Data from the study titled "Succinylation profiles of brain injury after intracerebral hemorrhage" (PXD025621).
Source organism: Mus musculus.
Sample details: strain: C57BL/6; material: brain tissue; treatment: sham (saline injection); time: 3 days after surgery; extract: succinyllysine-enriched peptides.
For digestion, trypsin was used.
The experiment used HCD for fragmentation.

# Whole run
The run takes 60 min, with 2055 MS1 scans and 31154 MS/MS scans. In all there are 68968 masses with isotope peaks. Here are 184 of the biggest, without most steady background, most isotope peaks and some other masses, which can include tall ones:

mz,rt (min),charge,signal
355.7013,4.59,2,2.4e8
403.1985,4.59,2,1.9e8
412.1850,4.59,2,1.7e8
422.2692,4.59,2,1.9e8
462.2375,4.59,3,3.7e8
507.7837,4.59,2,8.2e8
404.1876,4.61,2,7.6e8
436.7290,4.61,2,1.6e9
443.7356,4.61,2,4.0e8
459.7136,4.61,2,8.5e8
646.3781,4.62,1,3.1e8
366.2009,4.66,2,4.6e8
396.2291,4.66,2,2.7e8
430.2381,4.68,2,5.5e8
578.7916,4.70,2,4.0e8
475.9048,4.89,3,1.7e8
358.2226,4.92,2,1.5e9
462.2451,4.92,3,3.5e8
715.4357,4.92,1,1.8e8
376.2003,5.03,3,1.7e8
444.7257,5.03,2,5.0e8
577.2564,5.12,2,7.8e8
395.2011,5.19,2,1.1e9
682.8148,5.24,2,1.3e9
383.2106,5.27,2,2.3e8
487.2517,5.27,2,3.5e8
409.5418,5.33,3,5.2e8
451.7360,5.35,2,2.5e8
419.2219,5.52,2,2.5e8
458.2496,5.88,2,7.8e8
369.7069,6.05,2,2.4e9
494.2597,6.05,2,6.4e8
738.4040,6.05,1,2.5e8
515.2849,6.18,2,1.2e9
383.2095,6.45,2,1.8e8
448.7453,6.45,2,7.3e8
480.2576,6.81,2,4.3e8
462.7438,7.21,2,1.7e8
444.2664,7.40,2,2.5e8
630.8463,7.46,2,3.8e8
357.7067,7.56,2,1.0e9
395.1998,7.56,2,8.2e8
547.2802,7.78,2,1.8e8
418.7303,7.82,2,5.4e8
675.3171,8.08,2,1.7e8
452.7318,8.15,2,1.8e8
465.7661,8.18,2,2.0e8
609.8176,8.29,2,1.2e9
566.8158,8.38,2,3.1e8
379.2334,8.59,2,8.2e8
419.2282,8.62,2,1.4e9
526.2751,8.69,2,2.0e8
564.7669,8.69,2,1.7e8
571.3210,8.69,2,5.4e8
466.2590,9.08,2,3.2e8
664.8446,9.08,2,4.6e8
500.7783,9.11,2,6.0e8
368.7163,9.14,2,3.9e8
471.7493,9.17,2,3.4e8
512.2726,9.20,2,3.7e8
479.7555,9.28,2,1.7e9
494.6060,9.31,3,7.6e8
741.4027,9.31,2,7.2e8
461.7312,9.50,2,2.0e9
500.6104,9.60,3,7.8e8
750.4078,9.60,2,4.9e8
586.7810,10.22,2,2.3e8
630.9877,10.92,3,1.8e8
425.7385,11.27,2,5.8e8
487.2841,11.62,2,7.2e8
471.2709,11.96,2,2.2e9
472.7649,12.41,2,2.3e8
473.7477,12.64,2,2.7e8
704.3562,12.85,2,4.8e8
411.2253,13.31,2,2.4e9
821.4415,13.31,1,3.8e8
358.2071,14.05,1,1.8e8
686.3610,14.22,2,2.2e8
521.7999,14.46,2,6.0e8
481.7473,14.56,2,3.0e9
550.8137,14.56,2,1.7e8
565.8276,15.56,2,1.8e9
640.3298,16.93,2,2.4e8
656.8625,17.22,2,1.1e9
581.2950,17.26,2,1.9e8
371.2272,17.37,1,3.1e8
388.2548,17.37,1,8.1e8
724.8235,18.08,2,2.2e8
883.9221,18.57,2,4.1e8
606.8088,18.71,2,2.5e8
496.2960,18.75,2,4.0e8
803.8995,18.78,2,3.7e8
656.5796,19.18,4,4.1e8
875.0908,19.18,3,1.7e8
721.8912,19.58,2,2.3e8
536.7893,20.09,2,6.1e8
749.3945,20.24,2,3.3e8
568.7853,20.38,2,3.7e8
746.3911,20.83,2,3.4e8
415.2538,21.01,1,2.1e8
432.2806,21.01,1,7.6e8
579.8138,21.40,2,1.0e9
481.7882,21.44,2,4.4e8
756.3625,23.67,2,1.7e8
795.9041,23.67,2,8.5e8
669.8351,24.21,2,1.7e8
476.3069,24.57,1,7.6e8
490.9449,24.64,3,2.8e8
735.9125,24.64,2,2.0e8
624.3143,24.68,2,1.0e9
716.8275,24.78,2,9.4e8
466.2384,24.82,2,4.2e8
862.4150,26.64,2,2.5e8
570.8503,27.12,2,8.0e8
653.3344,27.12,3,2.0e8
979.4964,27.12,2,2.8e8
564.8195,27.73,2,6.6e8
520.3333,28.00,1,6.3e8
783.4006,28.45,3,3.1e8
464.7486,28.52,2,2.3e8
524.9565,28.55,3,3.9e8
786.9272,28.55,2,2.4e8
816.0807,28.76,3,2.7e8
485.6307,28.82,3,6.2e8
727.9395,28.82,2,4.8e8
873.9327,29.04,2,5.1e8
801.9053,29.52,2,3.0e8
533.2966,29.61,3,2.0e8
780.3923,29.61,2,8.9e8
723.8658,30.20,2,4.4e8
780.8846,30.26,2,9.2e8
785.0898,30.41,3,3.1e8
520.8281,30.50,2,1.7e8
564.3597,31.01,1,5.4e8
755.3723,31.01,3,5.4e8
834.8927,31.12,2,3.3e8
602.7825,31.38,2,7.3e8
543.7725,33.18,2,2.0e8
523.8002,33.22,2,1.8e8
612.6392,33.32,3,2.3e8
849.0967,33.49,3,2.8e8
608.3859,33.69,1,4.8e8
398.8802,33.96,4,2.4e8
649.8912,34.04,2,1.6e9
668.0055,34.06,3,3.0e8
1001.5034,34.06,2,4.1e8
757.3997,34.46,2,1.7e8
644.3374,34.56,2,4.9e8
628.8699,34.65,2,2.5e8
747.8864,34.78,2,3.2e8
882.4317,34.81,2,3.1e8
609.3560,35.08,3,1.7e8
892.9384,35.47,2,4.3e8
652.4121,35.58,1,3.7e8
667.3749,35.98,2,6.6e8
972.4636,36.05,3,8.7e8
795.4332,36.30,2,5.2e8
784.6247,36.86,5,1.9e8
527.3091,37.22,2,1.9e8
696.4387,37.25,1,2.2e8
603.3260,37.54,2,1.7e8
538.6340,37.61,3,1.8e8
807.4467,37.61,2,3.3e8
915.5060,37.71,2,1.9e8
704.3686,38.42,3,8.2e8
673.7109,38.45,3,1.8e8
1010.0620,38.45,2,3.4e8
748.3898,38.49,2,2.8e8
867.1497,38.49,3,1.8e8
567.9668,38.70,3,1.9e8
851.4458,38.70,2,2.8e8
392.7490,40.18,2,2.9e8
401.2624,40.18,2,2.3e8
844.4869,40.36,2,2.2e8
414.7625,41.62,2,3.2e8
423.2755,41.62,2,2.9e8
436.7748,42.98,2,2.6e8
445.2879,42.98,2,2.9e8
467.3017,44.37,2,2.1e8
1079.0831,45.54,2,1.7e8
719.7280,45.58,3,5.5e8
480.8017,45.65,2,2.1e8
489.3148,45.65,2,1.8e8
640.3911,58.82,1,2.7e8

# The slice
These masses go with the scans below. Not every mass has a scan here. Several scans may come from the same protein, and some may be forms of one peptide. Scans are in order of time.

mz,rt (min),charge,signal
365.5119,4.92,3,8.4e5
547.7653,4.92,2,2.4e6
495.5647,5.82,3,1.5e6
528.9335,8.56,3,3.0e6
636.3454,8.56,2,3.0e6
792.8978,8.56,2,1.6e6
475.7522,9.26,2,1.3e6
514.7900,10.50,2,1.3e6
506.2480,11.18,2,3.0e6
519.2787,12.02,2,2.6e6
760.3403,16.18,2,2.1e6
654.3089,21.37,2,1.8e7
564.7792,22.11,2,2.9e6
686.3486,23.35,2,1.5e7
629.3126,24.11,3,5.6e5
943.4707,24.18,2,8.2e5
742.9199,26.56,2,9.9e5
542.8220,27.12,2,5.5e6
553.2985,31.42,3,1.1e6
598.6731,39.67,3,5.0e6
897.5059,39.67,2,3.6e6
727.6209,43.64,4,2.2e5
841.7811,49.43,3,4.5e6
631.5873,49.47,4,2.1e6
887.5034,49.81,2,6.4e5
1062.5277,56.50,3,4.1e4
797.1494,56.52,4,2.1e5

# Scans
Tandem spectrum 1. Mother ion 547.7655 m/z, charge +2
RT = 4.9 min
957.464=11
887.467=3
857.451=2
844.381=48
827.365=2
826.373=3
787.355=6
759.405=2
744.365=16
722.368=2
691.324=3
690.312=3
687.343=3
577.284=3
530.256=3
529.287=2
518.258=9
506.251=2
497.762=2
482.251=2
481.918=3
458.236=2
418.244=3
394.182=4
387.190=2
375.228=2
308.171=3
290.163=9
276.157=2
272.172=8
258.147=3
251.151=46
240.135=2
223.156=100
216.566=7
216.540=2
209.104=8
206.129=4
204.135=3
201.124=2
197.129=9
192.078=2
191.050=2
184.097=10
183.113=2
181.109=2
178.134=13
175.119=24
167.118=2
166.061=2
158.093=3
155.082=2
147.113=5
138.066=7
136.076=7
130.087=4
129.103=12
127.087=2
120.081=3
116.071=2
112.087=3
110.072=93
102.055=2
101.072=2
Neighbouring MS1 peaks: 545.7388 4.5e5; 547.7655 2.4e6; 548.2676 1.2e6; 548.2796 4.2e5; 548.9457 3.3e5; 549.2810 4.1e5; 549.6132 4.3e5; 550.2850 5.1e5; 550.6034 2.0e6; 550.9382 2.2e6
Marked peaks: 223.156 a2, 110.072 Imm-H, 844.381 y7, 251.151 b2, 175.119 y1, 957.464 y8, 518.258 y3, 290.163 b3-H2O, 787.355 y6, 394.182 y6++, 158.093 y1-NH3, 308.171 b3, 112.087 Imm-R-NH3, 577.284 b6, 826.373 y7-H2O, 690.312 y5, 827.365 y7-NH3, 155.082 int. GP, 127.087 int. GP-CO
Best match: HIGPGDK[Succinyl]DR
Chance of being right: 99%
Source protein: Glycine dehydrogenase (decarboxylating), mitochondrial (Gldc, Q91W43)

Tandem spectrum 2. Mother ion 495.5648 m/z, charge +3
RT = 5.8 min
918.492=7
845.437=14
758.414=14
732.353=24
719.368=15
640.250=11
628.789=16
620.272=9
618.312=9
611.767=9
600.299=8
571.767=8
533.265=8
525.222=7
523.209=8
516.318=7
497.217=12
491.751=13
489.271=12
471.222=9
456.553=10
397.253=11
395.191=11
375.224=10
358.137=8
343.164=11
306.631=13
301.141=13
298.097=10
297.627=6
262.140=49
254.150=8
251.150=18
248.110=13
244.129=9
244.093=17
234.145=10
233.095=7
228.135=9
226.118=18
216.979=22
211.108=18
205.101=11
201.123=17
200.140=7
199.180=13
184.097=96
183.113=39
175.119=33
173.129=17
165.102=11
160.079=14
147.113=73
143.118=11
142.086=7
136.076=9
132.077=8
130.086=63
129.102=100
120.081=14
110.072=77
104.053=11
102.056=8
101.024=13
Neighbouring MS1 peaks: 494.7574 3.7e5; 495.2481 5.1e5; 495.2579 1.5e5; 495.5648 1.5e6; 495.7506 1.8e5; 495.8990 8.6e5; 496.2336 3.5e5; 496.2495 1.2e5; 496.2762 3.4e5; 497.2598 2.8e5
Marked peaks: 129.102 y1-H2O, 110.072 Imm-H, 147.113 y1, 130.086 y1-NH3, 262.140 y2, 732.353 y6, 201.123 a1, 628.789 y10++, 845.437 y7, 491.751 y8++, 489.271 y4, 640.250 b4, 343.164 b2, 375.224 y3, 471.222 int. LNEN, 618.312 y5, 244.129 y2-H2O, 620.272 y10-NH3++, 571.767 y9++, 102.056 Imm-E, 358.137 int. NEN, 600.299 y5-H2O, 525.222 int. NC[Carbamidomethyl]HL
Best match: K[Succinyl]NC[Carbamidomethyl]HLNENIDK
Chance of being right: 99%
Source protein: Isopentenyl-diphosphate Delta-isomerase 1 (Idi1, P58044)

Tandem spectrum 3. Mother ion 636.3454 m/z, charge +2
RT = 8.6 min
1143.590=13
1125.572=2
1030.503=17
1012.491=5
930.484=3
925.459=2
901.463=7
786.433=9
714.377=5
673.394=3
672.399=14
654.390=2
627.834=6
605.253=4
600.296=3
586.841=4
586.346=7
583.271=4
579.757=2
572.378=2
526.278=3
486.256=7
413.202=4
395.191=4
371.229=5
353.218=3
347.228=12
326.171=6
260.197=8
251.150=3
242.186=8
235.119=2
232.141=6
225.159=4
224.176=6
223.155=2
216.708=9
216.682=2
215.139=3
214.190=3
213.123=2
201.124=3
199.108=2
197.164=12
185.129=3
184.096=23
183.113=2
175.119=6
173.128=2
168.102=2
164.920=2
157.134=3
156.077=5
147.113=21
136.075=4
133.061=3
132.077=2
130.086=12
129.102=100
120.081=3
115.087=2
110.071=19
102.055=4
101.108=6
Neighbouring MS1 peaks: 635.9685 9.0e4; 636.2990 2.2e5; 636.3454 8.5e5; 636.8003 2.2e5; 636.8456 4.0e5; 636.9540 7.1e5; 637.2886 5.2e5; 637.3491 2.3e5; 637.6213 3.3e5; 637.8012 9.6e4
Marked peaks: 129.102 y1-H2O, 147.113 y1, 1030.503 y8, 672.399 y5, 1143.590 y9, 130.086 y1-NH3, 347.228 y3, 786.433 y6, 260.197 y2, 242.186 b2, 486.256 b4, 901.463 y7, 101.108 a1, 224.176 b2-H2O, 627.834 precursor-NH3++, 1012.491 b8, 371.229 b3, 583.271 b5-NH3, 225.159 b2-NH3, 413.202 int. PK[Succinyl]S, 395.191 int. PK[Succinyl]S-H2O, 102.055 Imm-E, 353.218 b3-H2O, 600.296 b5, 214.190 a2, 654.390 y5-H2O, 1125.572 b9, 925.459 b7
Best match: KLEDNPK[Succinyl]SLK
Chance of being right: 99%
Source protein: Elongation factor 1-alpha 2 (Eef1a2, P62631)

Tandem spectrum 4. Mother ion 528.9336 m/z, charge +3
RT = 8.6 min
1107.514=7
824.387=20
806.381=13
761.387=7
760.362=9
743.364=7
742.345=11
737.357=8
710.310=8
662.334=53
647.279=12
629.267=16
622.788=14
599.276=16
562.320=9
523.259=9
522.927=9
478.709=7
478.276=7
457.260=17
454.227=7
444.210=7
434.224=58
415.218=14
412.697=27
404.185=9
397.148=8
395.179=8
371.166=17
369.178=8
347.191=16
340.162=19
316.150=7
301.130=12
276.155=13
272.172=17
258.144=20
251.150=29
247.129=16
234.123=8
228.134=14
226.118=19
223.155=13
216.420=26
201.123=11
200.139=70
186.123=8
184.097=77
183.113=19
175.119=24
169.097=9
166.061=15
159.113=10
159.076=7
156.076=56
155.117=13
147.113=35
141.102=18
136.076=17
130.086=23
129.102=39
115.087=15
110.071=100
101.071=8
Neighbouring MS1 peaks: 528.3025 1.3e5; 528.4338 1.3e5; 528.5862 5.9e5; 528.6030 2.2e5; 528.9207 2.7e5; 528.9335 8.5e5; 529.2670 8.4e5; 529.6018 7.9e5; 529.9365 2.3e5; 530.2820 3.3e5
Marked peaks: 110.071 Imm-H, 200.139 a2, 434.224 y4, 662.334 y5, 129.102 y1-H2O, 147.113 y1, 251.150 int. IH, 412.697 b8++, 130.086 y1-NH3, 824.387 b8, 258.144 y2-H2O, 347.191 y3, 622.788 y11++, 228.134 b2, 415.218 int. SVK[Succinyl], 223.155 int. IH-CO, 276.155 y2, 806.381 b8-H2O, 523.259 precursor-NH3+++, 404.185 b8-NH3++, 522.927 precursor-H2O+++, 397.148 int. HGSD, 369.178 b7++, 737.357 b7, 1107.514 y10, 478.276 b4, 316.150 int. K[Succinyl]S, 159.076 int. SA
Best match: NIIHGSDSVK[Succinyl]SAEK
Chance of being right: 99%
Source protein: Nucleoside diphosphate kinase A (Nme1, P15532)

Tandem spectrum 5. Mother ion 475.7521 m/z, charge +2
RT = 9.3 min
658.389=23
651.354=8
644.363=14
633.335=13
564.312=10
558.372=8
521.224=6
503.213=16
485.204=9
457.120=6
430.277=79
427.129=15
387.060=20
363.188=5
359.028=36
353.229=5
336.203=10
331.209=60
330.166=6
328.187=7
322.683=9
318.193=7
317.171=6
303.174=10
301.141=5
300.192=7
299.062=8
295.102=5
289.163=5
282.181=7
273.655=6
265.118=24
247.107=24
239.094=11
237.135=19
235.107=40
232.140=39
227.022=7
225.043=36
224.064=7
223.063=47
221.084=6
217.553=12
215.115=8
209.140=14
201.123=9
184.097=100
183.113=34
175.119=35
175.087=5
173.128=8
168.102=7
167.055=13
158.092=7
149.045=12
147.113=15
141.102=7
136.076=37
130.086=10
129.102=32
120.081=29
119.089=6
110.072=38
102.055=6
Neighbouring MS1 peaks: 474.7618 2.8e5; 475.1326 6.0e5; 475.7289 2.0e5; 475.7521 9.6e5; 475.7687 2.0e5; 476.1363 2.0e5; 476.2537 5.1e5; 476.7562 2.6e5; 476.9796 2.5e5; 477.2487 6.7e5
Marked peaks: 430.277 y4, 331.209 y3, 232.140 y2, 136.076 Imm-Y, 175.119 y1, 265.118 a2, 658.389 y5, 503.213 b3-H2O, 215.115 y2-NH3, 158.092 y1-NH3, 102.055 a1, 521.224 b3
Best match: EYK[Succinyl]VVGR
Chance of being right: 99%
Source protein: Large ribosomal subunit protein eL20 (Rpl18a, P62717)

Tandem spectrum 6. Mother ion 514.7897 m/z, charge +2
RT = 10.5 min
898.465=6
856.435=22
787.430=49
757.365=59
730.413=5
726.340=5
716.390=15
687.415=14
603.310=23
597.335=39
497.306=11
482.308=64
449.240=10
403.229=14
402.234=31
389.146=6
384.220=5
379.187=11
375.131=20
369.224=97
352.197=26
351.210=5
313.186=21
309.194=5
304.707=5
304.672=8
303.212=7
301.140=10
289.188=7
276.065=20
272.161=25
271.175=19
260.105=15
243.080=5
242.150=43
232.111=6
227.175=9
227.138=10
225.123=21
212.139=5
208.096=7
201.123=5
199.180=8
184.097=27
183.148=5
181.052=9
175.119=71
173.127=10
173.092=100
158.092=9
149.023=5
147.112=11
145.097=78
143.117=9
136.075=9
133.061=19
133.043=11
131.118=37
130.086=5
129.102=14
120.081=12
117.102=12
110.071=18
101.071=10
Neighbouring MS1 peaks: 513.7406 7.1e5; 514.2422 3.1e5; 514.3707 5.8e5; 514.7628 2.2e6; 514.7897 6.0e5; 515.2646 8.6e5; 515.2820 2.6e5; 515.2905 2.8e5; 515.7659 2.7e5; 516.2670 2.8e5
Marked peaks: 175.119 y1, 787.430 y6, 242.150 b2, 603.310 y4, 225.123 b2-NH3, 313.186 b3, 716.390 y5, 403.229 y2, 497.306 b5, 449.240 y7-H2O++, 101.071 Imm-Q, 158.092 y1-NH3, 898.465 y7-NH3
Best match: LQAIAEK[Succinyl]R
Chance of being right: 50%
Other possibilities: LQALAEK[Succinyl]R (50%)
Source protein: Paralemmin-1 (Palm, Q9Z0P4) (or a close relative)
Likely interfering peptide: TAVC[Carbamidomethyl]DIPPR (2+, m/z 514.76): 173.092 b2, 272.161 b3, 369.224 y3, 482.308 y4, 597.335 y5, 757.365 y6, 856.435 y7

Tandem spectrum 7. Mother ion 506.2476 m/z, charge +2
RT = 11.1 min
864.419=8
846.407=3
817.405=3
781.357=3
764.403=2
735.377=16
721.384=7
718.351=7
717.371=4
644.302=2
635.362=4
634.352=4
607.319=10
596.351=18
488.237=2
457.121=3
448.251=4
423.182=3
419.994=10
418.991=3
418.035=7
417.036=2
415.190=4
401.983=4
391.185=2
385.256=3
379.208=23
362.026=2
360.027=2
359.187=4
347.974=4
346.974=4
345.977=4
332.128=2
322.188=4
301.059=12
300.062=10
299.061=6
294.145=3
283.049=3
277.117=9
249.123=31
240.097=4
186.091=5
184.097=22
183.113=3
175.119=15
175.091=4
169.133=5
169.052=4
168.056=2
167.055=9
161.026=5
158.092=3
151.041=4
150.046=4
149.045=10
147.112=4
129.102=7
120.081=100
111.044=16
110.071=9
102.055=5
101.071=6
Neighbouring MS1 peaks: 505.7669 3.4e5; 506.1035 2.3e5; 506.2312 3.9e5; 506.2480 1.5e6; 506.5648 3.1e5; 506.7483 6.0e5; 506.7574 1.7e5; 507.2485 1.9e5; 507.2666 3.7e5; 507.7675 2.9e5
Marked peaks: 120.081 Imm-F, 249.123 a2, 379.208 y3, 735.377 y5, 175.119 y1, 607.319 y4, 277.117 b2, 864.419 y6, 718.351 y5-NH3, 101.071 Imm-Q, 102.055 Imm-E, 322.188 y2, 158.092 y1-NH3, 846.407 y6-H2O
Best match: FEQK[Succinyl]GFR
Chance of being right: 99%
Source protein: Nucleoside diphosphate kinase A (Nme1, P15532) (or a close relative)

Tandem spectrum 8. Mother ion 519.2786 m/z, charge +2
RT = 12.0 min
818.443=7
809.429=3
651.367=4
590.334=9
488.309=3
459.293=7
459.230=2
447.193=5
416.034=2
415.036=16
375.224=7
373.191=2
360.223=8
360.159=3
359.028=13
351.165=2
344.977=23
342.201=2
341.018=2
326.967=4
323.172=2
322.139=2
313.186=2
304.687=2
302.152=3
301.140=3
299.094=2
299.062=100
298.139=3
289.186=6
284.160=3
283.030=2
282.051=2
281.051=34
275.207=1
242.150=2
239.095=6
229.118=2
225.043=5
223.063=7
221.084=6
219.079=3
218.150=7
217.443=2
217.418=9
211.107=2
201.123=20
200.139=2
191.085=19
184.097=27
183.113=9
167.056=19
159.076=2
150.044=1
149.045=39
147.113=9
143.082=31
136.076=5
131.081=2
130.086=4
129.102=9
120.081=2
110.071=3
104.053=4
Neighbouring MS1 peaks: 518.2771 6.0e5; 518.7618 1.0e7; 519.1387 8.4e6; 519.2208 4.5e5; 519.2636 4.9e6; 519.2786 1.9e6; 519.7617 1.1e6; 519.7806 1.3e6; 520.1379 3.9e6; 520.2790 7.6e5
Marked peaks: 201.123 a2, 129.102 y1-H2O, 147.113 y1, 375.224 y2, 136.076 Imm-Y, 130.086 y1-NH3, 651.367 y4, 488.309 y3, 298.139 b3-H2O, 809.429 y6, 211.107 b2-H2O, 229.118 b2
Best match: EVSAYIK[Succinyl]K
Chance of being right: 90%
Source protein: Elongation factor 1-alpha 2 (Eef1a2, P62631)

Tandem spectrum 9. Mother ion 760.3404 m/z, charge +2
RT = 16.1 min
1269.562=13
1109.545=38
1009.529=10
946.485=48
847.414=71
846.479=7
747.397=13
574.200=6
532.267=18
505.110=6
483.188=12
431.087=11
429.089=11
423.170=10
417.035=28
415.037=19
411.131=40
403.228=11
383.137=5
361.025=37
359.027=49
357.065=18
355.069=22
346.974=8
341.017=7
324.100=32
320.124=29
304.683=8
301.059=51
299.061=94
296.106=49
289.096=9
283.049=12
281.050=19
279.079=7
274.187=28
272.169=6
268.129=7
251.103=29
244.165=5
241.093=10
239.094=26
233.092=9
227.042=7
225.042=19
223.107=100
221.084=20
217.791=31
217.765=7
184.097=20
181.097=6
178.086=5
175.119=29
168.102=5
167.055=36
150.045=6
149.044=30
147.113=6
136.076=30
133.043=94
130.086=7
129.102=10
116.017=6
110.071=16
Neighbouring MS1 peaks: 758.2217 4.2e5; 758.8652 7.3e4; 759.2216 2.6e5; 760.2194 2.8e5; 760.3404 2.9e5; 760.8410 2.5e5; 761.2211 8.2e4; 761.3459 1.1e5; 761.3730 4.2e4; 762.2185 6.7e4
Marked peaks: 223.107 a2, 133.043 Imm-C(cam), 847.414 y6, 946.485 y7, 411.131 b3, 1109.545 y8, 136.076 Imm-Y, 251.103 b2, 175.119 y1, 274.187 y2, 532.267 y4, 1269.562 y9, 403.228 y3, 423.170 int. C[Carbamidomethyl]YV, 233.092 b2-H2O, 574.200 b4, 383.137 a3
Best match: SYC[Carbamidomethyl]YVSK[Succinyl]EEVR
Chance of being right: 99%
Source protein: Isopentenyl-diphosphate Delta-isomerase 1 (Idi1, P58044)

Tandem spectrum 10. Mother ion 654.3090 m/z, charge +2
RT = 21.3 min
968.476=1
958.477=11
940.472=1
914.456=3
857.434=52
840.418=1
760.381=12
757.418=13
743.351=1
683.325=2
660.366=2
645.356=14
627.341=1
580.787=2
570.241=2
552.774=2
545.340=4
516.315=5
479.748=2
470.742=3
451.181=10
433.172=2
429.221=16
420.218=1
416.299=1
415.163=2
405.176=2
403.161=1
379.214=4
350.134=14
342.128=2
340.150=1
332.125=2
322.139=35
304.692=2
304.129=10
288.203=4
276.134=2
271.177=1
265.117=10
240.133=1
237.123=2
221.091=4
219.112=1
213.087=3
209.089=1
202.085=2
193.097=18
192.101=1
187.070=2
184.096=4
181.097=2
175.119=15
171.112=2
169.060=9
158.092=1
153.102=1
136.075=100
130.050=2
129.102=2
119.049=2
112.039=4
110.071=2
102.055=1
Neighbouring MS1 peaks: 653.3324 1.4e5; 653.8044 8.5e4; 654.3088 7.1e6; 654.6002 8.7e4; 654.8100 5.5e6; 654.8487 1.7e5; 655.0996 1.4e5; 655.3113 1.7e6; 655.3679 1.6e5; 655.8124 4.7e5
Marked peaks: 136.075 Imm-Y, 857.434 y6, 322.139 a3, 193.097 int. GY-CO, 429.221 y6++, 175.119 y1, 645.356 y4, 350.134 b3, 760.381 y5, 958.477 y7, 451.181 b4, 265.117 int. YT, 169.060 b2-H2O, 516.315 y3, 221.091 int. GY, 288.203 y2, 213.087 int. PD, 470.742 y7-H2O++, 332.125 b3-H2O, 570.241 int. PDEK[Succinyl], 187.070 b2, 433.172 b4-H2O, 237.123 int. YT-CO, 479.748 y7++, 130.050 b1, 342.128 int. PDE, 683.325 int. PDEK[Succinyl]L, 580.787 y9-H2O++, 102.055 a1, 420.218 y6-H2O++, 158.092 y1-NH3, 627.341 y4-H2O, 743.351 y5-NH3, 940.472 y7-H2O, 271.177 y2-NH3
Best match: [Acetyl]-SGYTPDEK[Succinyl]LR
Chance of being right: 99%
Source protein: NADH dehydrogenase [ubiquinone] 1 beta subcomplex subunit 6 (Ndufb6, Q3UIU2)

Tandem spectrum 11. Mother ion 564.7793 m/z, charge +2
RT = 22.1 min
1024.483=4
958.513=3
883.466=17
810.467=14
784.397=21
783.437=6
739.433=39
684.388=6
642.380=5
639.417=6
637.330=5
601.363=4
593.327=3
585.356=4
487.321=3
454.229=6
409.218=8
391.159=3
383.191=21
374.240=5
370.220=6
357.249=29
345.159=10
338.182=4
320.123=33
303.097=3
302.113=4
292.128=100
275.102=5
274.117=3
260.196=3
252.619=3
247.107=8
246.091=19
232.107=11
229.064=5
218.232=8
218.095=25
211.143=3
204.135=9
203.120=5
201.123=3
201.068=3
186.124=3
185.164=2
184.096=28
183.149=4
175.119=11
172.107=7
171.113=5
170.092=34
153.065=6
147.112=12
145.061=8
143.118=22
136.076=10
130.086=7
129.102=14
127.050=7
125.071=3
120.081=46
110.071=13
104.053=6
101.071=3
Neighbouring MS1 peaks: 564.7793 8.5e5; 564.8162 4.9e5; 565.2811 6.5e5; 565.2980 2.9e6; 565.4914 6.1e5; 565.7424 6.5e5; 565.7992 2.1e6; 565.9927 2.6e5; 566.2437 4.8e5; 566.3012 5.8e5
Marked peaks: 120.081 Imm-F, 218.095 a2, 784.397 y5, 246.091 b2, 883.466 y6, 175.119 y1, 345.159 b3, 136.076 Imm-Y, 409.218 y3, 104.053 Imm-M, 637.330 y4, 229.064 b2-NH3, 338.182 y2
Best match: NMVFK[Succinyl]AYR
Chance of being right: 99%
Source protein: NADH dehydrogenase [ubiquinone] 1 beta subcomplex subunit 6 (Ndufb6, Q3UIU2)

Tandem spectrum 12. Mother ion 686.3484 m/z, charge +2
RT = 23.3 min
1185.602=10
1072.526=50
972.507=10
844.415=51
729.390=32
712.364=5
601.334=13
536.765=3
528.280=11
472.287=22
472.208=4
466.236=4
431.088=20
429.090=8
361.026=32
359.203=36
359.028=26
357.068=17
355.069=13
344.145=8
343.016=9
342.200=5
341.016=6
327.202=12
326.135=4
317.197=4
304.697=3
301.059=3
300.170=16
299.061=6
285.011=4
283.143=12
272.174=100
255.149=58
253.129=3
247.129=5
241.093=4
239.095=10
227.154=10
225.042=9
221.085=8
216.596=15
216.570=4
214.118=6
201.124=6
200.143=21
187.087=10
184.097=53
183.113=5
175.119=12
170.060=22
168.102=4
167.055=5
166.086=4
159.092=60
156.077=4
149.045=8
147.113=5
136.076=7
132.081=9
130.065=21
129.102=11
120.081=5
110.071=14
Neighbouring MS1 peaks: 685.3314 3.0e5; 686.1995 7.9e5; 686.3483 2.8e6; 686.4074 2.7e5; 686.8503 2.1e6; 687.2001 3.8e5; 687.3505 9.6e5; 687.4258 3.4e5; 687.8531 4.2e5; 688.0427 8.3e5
Marked peaks: 272.174 y2, 159.092 Imm-W, 255.149 y2-NH3, 844.415 y7, 1072.526 y8, 359.203 y3, 729.390 y6, 472.287 y4, 300.170 b2, 601.334 y5, 175.119 y1, 528.280 b3, 1185.602 y9, 344.145 int. K[Succinyl]D, 201.124 int. LS, 342.200 int. LK[Succinyl], 712.364 y6-NH3, 183.113 int. LS-H2O, 536.765 y8++
Best match: WLK[Succinyl]DQELSPR
Chance of being right: 99%
Source protein: NADH dehydrogenase [ubiquinone] 1 beta subcomplex subunit 6 (Ndufb6, Q3UIU2)

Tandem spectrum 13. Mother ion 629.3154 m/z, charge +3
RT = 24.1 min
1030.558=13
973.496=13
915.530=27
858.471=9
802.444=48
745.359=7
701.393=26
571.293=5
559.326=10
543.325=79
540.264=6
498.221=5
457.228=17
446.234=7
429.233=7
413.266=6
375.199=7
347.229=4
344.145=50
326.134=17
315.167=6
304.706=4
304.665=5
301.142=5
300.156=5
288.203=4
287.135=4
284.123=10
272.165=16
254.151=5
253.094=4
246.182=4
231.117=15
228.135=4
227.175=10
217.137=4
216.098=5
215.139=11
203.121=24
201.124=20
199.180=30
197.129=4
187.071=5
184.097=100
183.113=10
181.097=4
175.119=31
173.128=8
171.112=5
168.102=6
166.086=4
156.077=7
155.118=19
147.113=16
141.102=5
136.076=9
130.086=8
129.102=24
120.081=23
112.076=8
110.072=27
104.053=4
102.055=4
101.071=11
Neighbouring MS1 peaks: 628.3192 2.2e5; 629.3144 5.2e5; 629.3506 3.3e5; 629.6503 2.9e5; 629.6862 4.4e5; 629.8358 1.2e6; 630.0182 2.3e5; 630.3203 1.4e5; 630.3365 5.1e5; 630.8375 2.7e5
Marked peaks: 543.325 y5, 175.119 y1, 203.121 a2, 272.165 y5++, 231.117 b2, 973.496 y8, 284.123 int. PAD, 858.471 y7, 745.359 b7, 300.156 int. LGE, 571.293 y10++, 104.053 Imm-M, 102.055 Imm-E, 288.203 y2
Best match: VMLGETNPADSK[Succinyl]PGTIR
Chance of being right: 90%
Source protein: Nucleoside diphosphate kinase A (Nme1, P15532) (or a close relative)

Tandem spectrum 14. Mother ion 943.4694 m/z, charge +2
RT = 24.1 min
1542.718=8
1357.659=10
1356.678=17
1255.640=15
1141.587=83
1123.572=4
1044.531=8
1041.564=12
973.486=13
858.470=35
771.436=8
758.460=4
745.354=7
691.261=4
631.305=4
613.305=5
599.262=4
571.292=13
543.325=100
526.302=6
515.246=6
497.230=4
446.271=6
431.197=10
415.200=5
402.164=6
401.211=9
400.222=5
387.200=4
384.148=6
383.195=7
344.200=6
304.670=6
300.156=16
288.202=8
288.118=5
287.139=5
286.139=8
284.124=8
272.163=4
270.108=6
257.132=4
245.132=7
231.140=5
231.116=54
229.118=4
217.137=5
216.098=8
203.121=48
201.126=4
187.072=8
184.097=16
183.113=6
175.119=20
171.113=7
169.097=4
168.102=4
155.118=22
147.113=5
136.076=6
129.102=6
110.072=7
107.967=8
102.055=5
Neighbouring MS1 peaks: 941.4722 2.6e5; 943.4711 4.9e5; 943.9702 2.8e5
The same neutral mass as scan 13, at another charge and at about the same time. Recurring here: that scan's b2, b7, y1, y2, y5, y7, y8 and y10++.
Marked peaks: 543.325 y5, 1141.587 y10, 231.116 b2, 203.121 a2, 858.470 y7, 175.119 y1, 1356.678 y12, 300.156 int. LGE, 1255.640 y11, 571.292 y10++, 973.486 y8, 431.197 int. MLGE, 284.124 int. PAD, 1044.531 y9, 216.098 int. TN, 1542.718 y14, 288.202 y2, 187.072 int. GE, 771.436 y6, 171.113 int. LG, 245.132 int. ML, 383.195 int. K[Succinyl]PG, 745.354 b7, 446.271 y4, 344.200 b3, 270.108 int. GET-H2O, 526.302 y5-NH3, 402.164 int. GETN, 613.305 b6-H2O, 288.118 int. GET, 102.055 Imm-E, 217.137 int. ML-CO, 631.305 b6, 1123.572 y10-H2O, 169.097 int. PA, 599.262 int. PADSK[Succinyl], 272.163 int. GTI
Best match: VMLGETNPADSK[Succinyl]PGTIR
Chance of being right: 99%
Source protein: Nucleoside diphosphate kinase A (Nme1, P15532) (or a close relative)

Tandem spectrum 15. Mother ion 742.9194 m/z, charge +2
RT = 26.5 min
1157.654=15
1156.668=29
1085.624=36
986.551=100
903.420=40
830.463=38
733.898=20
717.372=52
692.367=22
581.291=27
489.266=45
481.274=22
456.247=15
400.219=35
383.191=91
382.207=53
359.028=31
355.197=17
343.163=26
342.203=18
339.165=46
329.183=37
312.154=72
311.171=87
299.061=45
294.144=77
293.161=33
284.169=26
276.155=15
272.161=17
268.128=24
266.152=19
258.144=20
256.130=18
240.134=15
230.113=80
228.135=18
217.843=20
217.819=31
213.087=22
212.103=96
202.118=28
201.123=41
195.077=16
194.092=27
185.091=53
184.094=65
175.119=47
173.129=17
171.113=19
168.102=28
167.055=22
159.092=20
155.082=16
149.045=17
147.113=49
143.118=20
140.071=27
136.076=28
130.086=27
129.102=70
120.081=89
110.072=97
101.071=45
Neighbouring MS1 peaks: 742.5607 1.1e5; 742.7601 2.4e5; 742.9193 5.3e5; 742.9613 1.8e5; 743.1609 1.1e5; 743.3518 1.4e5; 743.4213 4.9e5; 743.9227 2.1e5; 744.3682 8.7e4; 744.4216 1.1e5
Marked peaks: 986.551 y8, 212.103 b2-H2O, 383.191 b4-NH3, 311.171 b3-H2O, 230.113 b2, 312.154 b3-NH3, 129.102 y1-H2O, 382.207 b4-H2O, 717.372 y5, 147.113 y1, 489.266 y4, 101.071 a1, 201.123 int. TV, 830.463 y6, 329.183 b3, 1085.624 y9, 400.219 b4, 202.118 a2, 130.086 y1-NH3, 343.163 int. K[Succinyl]N, 213.087 b2-NH3, 481.274 b5-H2O, 258.144 y2-H2O, 143.118 int. VA-CO, 171.113 int. VA, 228.135 int. AVG, 342.203 int. IK[Succinyl], 272.161 int. TVA, 173.129 int. TV-CO, 456.247 int. IK[Succinyl]N, 276.155 y2
Best match: QTVAVGVIK[Succinyl]NVEK
Chance of being right: 99%
Source protein: Elongation factor 1-alpha 2 (Eef1a2, P62631)

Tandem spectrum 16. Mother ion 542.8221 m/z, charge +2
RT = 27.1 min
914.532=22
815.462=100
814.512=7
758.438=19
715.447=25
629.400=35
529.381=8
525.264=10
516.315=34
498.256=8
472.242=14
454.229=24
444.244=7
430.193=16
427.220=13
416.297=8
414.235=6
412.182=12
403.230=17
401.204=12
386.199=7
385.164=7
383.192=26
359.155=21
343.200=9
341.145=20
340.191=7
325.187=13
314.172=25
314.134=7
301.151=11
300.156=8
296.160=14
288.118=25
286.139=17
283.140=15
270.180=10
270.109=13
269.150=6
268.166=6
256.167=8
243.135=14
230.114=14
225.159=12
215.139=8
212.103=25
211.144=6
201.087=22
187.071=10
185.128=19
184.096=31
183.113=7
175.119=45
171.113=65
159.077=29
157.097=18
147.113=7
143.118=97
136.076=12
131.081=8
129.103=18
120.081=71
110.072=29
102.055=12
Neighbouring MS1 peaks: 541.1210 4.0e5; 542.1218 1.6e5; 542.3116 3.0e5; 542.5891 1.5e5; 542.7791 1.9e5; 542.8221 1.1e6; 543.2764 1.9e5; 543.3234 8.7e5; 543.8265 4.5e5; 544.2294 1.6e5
Marked peaks: 815.462 y6, 143.118 a2, 171.113 b2, 175.119 y1, 629.400 y4, 516.315 y3, 914.532 y7, 758.438 y5, 286.139 int. VGE, 403.230 y2, 102.055 Imm-E, 270.180 b3, 300.156 int. GEI
Best match: GLVGEIIK[Succinyl]R
Chance of being right: 99%
Source protein: Nucleoside diphosphate kinase A (Nme1, P15532) (or a close relative)

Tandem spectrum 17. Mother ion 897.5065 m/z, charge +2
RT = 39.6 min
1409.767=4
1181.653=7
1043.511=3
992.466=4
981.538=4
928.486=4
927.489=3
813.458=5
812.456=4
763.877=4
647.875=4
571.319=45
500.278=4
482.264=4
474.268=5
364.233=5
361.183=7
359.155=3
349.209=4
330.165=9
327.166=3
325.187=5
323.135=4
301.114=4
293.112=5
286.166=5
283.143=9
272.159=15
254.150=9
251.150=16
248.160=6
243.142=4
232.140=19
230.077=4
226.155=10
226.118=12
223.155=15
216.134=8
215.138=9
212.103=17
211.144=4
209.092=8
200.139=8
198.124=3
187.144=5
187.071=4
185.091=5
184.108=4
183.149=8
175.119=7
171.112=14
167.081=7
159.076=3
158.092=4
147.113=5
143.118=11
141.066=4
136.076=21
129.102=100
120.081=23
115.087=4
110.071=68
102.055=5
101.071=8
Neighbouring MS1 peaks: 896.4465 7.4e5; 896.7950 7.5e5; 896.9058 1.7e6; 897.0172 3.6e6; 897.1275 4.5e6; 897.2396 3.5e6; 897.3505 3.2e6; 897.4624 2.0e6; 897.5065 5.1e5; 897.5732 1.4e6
Marked peaks: 129.102 y1-H2O, 120.081 Imm-F, 272.159 b3, 171.112 b2, 143.118 a2, 254.150 b3-H2O, 1181.653 y9, 248.160 y2, 147.113 y1, 102.055 Imm-E, 349.209 y3, 1409.767 y11, 981.538 y7, 647.875 y10++, 500.278 b5, 482.264 b5-H2O, 812.456 y13++
Best match: GITIDISLWK[Trimethyl]FETTK
Chance of being right: 85%
Source protein: Elongation factor 1-alpha 2 (Eef1a2, P62631)

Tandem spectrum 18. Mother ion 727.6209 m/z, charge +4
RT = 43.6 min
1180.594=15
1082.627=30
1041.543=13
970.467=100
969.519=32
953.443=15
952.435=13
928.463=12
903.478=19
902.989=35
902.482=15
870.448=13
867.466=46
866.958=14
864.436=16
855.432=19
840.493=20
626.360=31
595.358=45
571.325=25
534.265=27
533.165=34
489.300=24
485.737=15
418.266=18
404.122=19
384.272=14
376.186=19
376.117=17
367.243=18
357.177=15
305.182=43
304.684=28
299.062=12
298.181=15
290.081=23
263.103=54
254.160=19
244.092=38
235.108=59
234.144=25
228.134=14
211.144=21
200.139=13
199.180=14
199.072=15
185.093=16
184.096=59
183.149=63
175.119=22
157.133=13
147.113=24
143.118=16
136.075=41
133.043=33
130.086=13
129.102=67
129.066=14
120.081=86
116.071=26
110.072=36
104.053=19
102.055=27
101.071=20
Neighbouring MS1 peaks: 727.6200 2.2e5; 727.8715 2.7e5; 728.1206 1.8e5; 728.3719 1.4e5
Marked peaks: 970.467 b7, 129.102 y1-H2O, 595.358 b4, 305.182 y3, 110.072 Imm-H, 533.165 int. C[Carbamidomethyl]ENE, 133.043 Imm-C(cam), 626.360 y6, 1082.627 y10, 304.684 y6-H2O++, 534.265 b8++, 102.055 Imm-E, 234.144 y2, 147.113 y1, 489.300 y5, 175.119 b3-H2O++, 840.493 y8, 404.122 int. C[Carbamidomethyl]EN, 254.160 b2, 104.053 Imm-M, 855.432 b6, 367.243 b3, 418.266 y4, 376.117 int. MED, 864.436 y15++, 298.181 b4++, 485.737 b7++, 1180.594 b9, 953.443 b7-NH3, 357.177 int. NEI, 130.086 y1-NH3
Best match: RPLK[Succinyl]MEDPIC[Carbamidomethyl]ENEILETLHAIASK
Chance of being right: 99%
Source protein: Glycine dehydrogenase (decarboxylating), mitochondrial (Gldc, Q91W43)

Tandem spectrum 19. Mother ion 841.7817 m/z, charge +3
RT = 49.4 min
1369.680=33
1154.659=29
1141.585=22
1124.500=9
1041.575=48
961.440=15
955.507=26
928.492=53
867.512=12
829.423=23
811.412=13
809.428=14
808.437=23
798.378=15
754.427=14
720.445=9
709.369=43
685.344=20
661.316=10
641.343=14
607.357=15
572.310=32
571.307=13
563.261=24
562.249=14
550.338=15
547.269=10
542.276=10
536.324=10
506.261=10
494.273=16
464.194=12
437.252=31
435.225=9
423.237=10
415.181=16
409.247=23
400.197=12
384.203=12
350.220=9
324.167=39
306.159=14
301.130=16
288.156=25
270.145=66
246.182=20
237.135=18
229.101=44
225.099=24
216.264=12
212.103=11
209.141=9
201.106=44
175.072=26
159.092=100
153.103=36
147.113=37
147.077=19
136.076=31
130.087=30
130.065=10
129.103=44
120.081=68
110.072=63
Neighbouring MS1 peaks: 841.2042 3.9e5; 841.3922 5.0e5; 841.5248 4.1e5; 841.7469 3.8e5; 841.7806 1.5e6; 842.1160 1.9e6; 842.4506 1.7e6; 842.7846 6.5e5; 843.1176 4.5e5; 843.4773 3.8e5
Marked peaks: 159.092 Imm-W, 120.081 Imm-F, 270.145 b3-H2O, 110.072 Imm-H, 928.492 b9, 1041.575 b10, 201.106 int. PM-CO, 129.103 y1-H2O, 229.101 int. PM, 709.369 y5, 324.167 int. VSH, 147.113 y1, 1369.680 y10, 572.310 y4, 136.076 Imm-Y, 437.252 int. SHVL, 130.087 y1-NH3, 1154.659 b11, 175.072 b2, 955.507 y7, 288.156 b3, 563.261 int. VHYY, 225.099 int. SH, 409.247 y3, 829.423 b8, 808.437 y6, 1141.585 y8, 685.344 y10++, 246.182 y2, 147.077 a2, 237.135 int. HV, 301.130 int. HY, 415.181 int. PMW, 798.378 int. PMWFVH, 562.249 int. PMWF, 306.159 int. VSH-H2O, 811.412 b8-H2O, 384.203 int. FVH, 464.194 int. HYY, 400.197 int. VHY, 506.261 b5, 547.269 int. FVHY, 423.237 int. VSHV, 661.316 int. PMWFV, 435.225 b4, 350.220 int. HVL, 209.141 int. HV-CO
Best match: SSLFAVSHVLIPMWFVHYYVK
Chance of being right: 99%
Source protein: NADH dehydrogenase [ubiquinone] 1 beta subcomplex subunit 6 (Ndufb6, Q3UIU2)

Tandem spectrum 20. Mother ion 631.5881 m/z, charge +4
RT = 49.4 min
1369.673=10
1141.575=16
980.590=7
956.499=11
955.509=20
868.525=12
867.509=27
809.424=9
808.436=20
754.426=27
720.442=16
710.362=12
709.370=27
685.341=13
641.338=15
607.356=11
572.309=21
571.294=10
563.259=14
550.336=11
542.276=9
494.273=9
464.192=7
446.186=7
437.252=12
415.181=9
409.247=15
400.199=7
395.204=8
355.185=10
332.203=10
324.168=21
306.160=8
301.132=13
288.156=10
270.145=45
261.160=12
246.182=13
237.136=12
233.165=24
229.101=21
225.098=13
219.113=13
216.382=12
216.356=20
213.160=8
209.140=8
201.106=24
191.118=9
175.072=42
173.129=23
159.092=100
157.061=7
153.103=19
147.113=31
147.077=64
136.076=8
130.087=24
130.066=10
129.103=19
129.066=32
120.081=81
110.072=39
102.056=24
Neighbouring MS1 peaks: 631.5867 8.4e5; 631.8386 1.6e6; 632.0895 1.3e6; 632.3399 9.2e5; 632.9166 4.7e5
The same neutral mass as scan 19, at another charge and at about the same time. The peaks in common include scan 19's y3, y4, y5, y6, y7, y8, y10 and y10++.
Marked peaks: 159.092 Imm-W, 120.081 Imm-F, 147.077 a2, 270.145 y6+++, 175.072 b2, 110.072 Imm-H, 147.113 y1, 709.370 y5, 233.165 int. LF-CO, 130.087 y1-NH3, 201.106 int. PM-CO, 229.101 int. PM, 572.309 y4, 324.168 int. VSH, 808.436 y6, 955.509 y7, 129.103 y1-H2O, 1141.575 y8, 409.247 y3, 563.259 int. VHYY, 219.113 int. FA, 685.341 y10++, 225.098 int. SH, 301.132 int. HY, 246.182 y2, 261.160 int. LF, 437.252 int. SHVL, 237.136 int. HV, 1369.673 y10, 355.185 y5++, 571.294 y8++, 288.156 b3, 415.181 int. PMW, 191.118 int. FA-CO, 209.140 int. HV-CO, 395.204 int. AVSH, 213.160 int. VL, 136.076 Imm-Y, 400.199 int. VHY, 464.192 int. HYY, 157.061 b2-H2O
Best match: SSLFAVSHVLIPMWFVHYYVK
Chance of being right: 99%
Source protein: NADH dehydrogenase [ubiquinone] 1 beta subcomplex subunit 6 (Ndufb6, Q3UIU2)

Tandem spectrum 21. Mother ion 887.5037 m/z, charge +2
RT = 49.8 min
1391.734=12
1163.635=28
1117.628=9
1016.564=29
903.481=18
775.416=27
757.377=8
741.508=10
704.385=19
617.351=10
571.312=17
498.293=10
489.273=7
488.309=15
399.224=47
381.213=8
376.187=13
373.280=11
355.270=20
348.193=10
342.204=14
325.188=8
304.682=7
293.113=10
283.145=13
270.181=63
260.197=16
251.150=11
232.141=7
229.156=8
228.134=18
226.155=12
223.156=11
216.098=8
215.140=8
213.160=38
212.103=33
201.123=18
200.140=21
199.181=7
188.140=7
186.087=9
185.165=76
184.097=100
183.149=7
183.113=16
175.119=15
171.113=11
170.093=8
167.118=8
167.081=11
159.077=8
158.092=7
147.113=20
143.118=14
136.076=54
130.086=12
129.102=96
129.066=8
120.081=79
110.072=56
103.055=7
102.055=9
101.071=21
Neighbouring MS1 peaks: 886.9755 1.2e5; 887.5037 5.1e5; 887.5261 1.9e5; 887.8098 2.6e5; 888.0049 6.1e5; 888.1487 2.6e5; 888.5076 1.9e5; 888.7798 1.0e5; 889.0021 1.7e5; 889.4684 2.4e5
Marked peaks: 129.102 y1-H2O, 120.081 Imm-F, 185.165 a2, 270.181 b3, 399.224 int. GLK[Succinyl], 213.160 b2, 1016.564 y9, 1163.635 y10, 775.416 y7, 101.071 Imm-Q, 355.270 y3-H2O, 147.113 y1, 704.385 y6, 903.481 y8, 260.197 y2, 488.309 y4, 342.204 int. DLL, 130.086 y1-NH3, 1391.734 y11, 373.280 y3, 498.293 int. VGLK[Succinyl], 617.351 y5, 102.055 Imm-E, 489.273 int. LK[Succinyl]F
Best match: LVGLK[Succinyl]FLQASEDLLK
Chance of being right: 99%
Source protein: Nucleoside diphosphate kinase A (Nme1, P15532)

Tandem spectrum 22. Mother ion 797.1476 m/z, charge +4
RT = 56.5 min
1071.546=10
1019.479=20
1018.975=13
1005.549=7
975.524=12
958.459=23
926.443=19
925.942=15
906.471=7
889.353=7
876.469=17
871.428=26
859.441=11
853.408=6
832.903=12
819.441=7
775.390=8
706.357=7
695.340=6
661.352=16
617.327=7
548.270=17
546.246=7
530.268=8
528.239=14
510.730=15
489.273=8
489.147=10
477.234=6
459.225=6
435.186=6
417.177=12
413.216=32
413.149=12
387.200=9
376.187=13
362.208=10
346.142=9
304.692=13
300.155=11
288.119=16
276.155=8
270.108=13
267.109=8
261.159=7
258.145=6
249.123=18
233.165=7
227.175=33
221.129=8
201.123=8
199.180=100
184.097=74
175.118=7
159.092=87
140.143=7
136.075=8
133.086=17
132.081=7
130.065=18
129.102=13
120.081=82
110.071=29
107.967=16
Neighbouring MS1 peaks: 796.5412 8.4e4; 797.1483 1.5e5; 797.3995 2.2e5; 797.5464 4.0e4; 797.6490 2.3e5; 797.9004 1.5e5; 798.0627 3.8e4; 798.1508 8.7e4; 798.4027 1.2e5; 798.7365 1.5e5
Marked peaks: 199.180 a2, 159.092 Imm-W, 120.081 Imm-F, 227.175 b2, 413.216 y3, 110.071 Imm-H, 871.428 y7, 958.459 y8, 1019.479 y16++ M+1, 926.443 y15++ M+1, 249.123 int. TF, 288.119 int. ADT, 661.352 b6, 925.942 y15++, 528.239 y4, 376.187 int. FK[Succinyl], 1018.975 y16++, 129.102 y1-H2O, 270.108 int. ADT-H2O, 832.903 y14++, 300.155 int. IAD, 1071.546 y9, 362.208 int. TFL, 221.129 int. TF-CO, 489.273 int. LFK[Succinyl], 267.109 int. HE, 276.155 y2, 201.123 int. LS, 775.390 y13++, 261.159 int. FL, 233.165 int. FL-CO, 258.145 y2-H2O, 853.408 y7-H2O, 435.186 int. ADTF, 477.234 int. DTFL, 459.225 int. PFVD
Best match: IIADTFLFK[Succinyl]WWDNLNHLSPFVDHEK
Chance of being right: 99%
Source protein: Isopentenyl-diphosphate Delta-isomerase 1 (Idi1, P58044)

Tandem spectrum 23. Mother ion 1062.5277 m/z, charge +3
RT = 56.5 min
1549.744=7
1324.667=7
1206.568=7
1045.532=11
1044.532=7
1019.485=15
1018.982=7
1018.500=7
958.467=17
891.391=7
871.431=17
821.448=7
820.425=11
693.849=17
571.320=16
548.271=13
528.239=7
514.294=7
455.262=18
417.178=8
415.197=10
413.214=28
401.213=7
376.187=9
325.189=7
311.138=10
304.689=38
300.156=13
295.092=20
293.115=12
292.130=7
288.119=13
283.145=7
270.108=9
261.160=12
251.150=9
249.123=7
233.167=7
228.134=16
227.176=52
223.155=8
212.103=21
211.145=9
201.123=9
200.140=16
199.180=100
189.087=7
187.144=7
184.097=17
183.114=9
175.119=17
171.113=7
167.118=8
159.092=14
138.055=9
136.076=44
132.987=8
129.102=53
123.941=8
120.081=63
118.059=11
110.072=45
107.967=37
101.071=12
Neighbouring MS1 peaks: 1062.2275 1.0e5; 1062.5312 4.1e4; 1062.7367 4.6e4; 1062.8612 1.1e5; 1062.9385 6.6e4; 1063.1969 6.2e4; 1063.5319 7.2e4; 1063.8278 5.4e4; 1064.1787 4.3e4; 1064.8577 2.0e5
The same neutral mass as scan 22, in a different charge state and at about the same time. The peaks in common include scan 22's b2, y3, y4, y7, y8 and y16++.
Marked peaks: 199.180 a2, 120.081 Imm-F, 129.102 y1-H2O, 227.176 b2, 110.072 Imm-H, 413.214 y3, 871.431 y7, 958.467 y8, 1019.485 y16++ M+1, 159.092 Imm-W, 288.119 int. ADT, 300.156 int. IAD, 270.108 int. ADT-H2O, 1206.568 y18++, 528.239 y4, 1018.982 y16++, 514.294 b5
Best match: IIADTFLFK[Succinyl]WWDNLNHLSPFVDHEK
Chance of being right: 90%
Source protein: Isopentenyl-diphosphate Delta-isomerase 1 (Idi1, P58044)

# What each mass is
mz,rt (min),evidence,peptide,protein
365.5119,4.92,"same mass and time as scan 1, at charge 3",HIGPGDK[Succinyl]DR,Gldc
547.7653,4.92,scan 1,HIGPGDK[Succinyl]DR,Gldc
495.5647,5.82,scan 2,K[Succinyl]NC[Carbamidomethyl]HLNENIDK,Idi1
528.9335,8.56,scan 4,NIIHGSDSVK[Succinyl]SAEK,Nme1
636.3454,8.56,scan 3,KLEDNPK[Succinyl]SLK,Eef1a2
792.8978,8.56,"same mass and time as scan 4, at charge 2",NIIHGSDSVK[Succinyl]SAEK,Nme1
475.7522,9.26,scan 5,EYK[Succinyl]VVGR,Rpl18a
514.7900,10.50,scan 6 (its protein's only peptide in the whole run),LQAIAEK[Succinyl]R (I or L uncertain),Palm (or a close relative) (rests on one peptide)
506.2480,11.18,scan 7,FEQK[Succinyl]GFR,Nme1 (or a close relative)
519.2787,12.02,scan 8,EVSAYIK[Succinyl]K,Eef1a2
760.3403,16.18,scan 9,SYC[Carbamidomethyl]YVSK[Succinyl]EEVR,Idi1
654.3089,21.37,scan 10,[Acetyl]-SGYTPDEK[Succinyl]LR,Ndufb6
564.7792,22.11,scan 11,NMVFK[Succinyl]AYR,Ndufb6
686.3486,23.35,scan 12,WLK[Succinyl]DQELSPR,Ndufb6
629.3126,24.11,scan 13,VMLGETNPADSK[Succinyl]PGTIR,Nme1 (or a close relative)
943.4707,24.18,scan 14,VMLGETNPADSK[Succinyl]PGTIR,Nme1 (or a close relative)
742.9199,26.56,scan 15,QTVAVGVIK[Succinyl]NVEK,Eef1a2
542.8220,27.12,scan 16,GLVGEIIK[Succinyl]R,Nme1 (or a close relative)
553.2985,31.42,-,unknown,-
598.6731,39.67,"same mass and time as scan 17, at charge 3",GITIDISLWK[Trimethyl]FETTK,Eef1a2
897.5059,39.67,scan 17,GITIDISLWK[Trimethyl]FETTK,Eef1a2
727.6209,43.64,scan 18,RPLK[Succinyl]MEDPIC[Carbamidomethyl]ENEILETLHAIASK,Gldc
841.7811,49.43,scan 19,SSLFAVSHVLIPMWFVHYYVK,Ndufb6
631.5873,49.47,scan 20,SSLFAVSHVLIPMWFVHYYVK,Ndufb6
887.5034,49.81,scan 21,LVGLK[Succinyl]FLQASEDLLK,Nme1
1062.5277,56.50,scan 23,IIADTFLFK[Succinyl]WWDNLNHLSPFVDHEK,Idi1
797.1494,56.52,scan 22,IIADTFLFK[Succinyl]WWDNLNHLSPFVDHEK,Idi1

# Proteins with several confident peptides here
- Scans 1 and 18: 2 peptides of Glycine dehydrogenase (decarboxylating), mitochondrial (Gldc, Q91W43). These scans cover residues 72-80 and 108-131 of its 1025 residues.
- Scans 2, 9, 22 and 23: 3 peptides of Isopentenyl-diphosphate Delta-isomerase 1 (Idi1, P58044). These scans cover residues 37-47, 170-180 and 199-223 of its 227 residues.
- Scans 3, 8, 15 and 17: 4 peptides of Elongation factor 1-alpha 2 (Eef1a2, P62631). These scans cover residues 70-84, 173-180, 386-395 and 431-443 of its 463 residues.
- Scans 4, 7, 13, 14, 16 and 21: 5 peptides of Nucleoside diphosphate kinase A (Nme1, P15532). These scans cover residues 19-49, 89-105 and 115-128 of its 152 residues. 3 of the peptides could also come from a close relative.
- Scans 10, 11, 12, 19 and 20: 4 peptides of NADH dehydrogenase [ubiquinone] 1 beta subcomplex subunit 6 (Ndufb6, Q3UIU2). These scans cover residues 2-11, 22-31 and 59-87 of its 128 residues.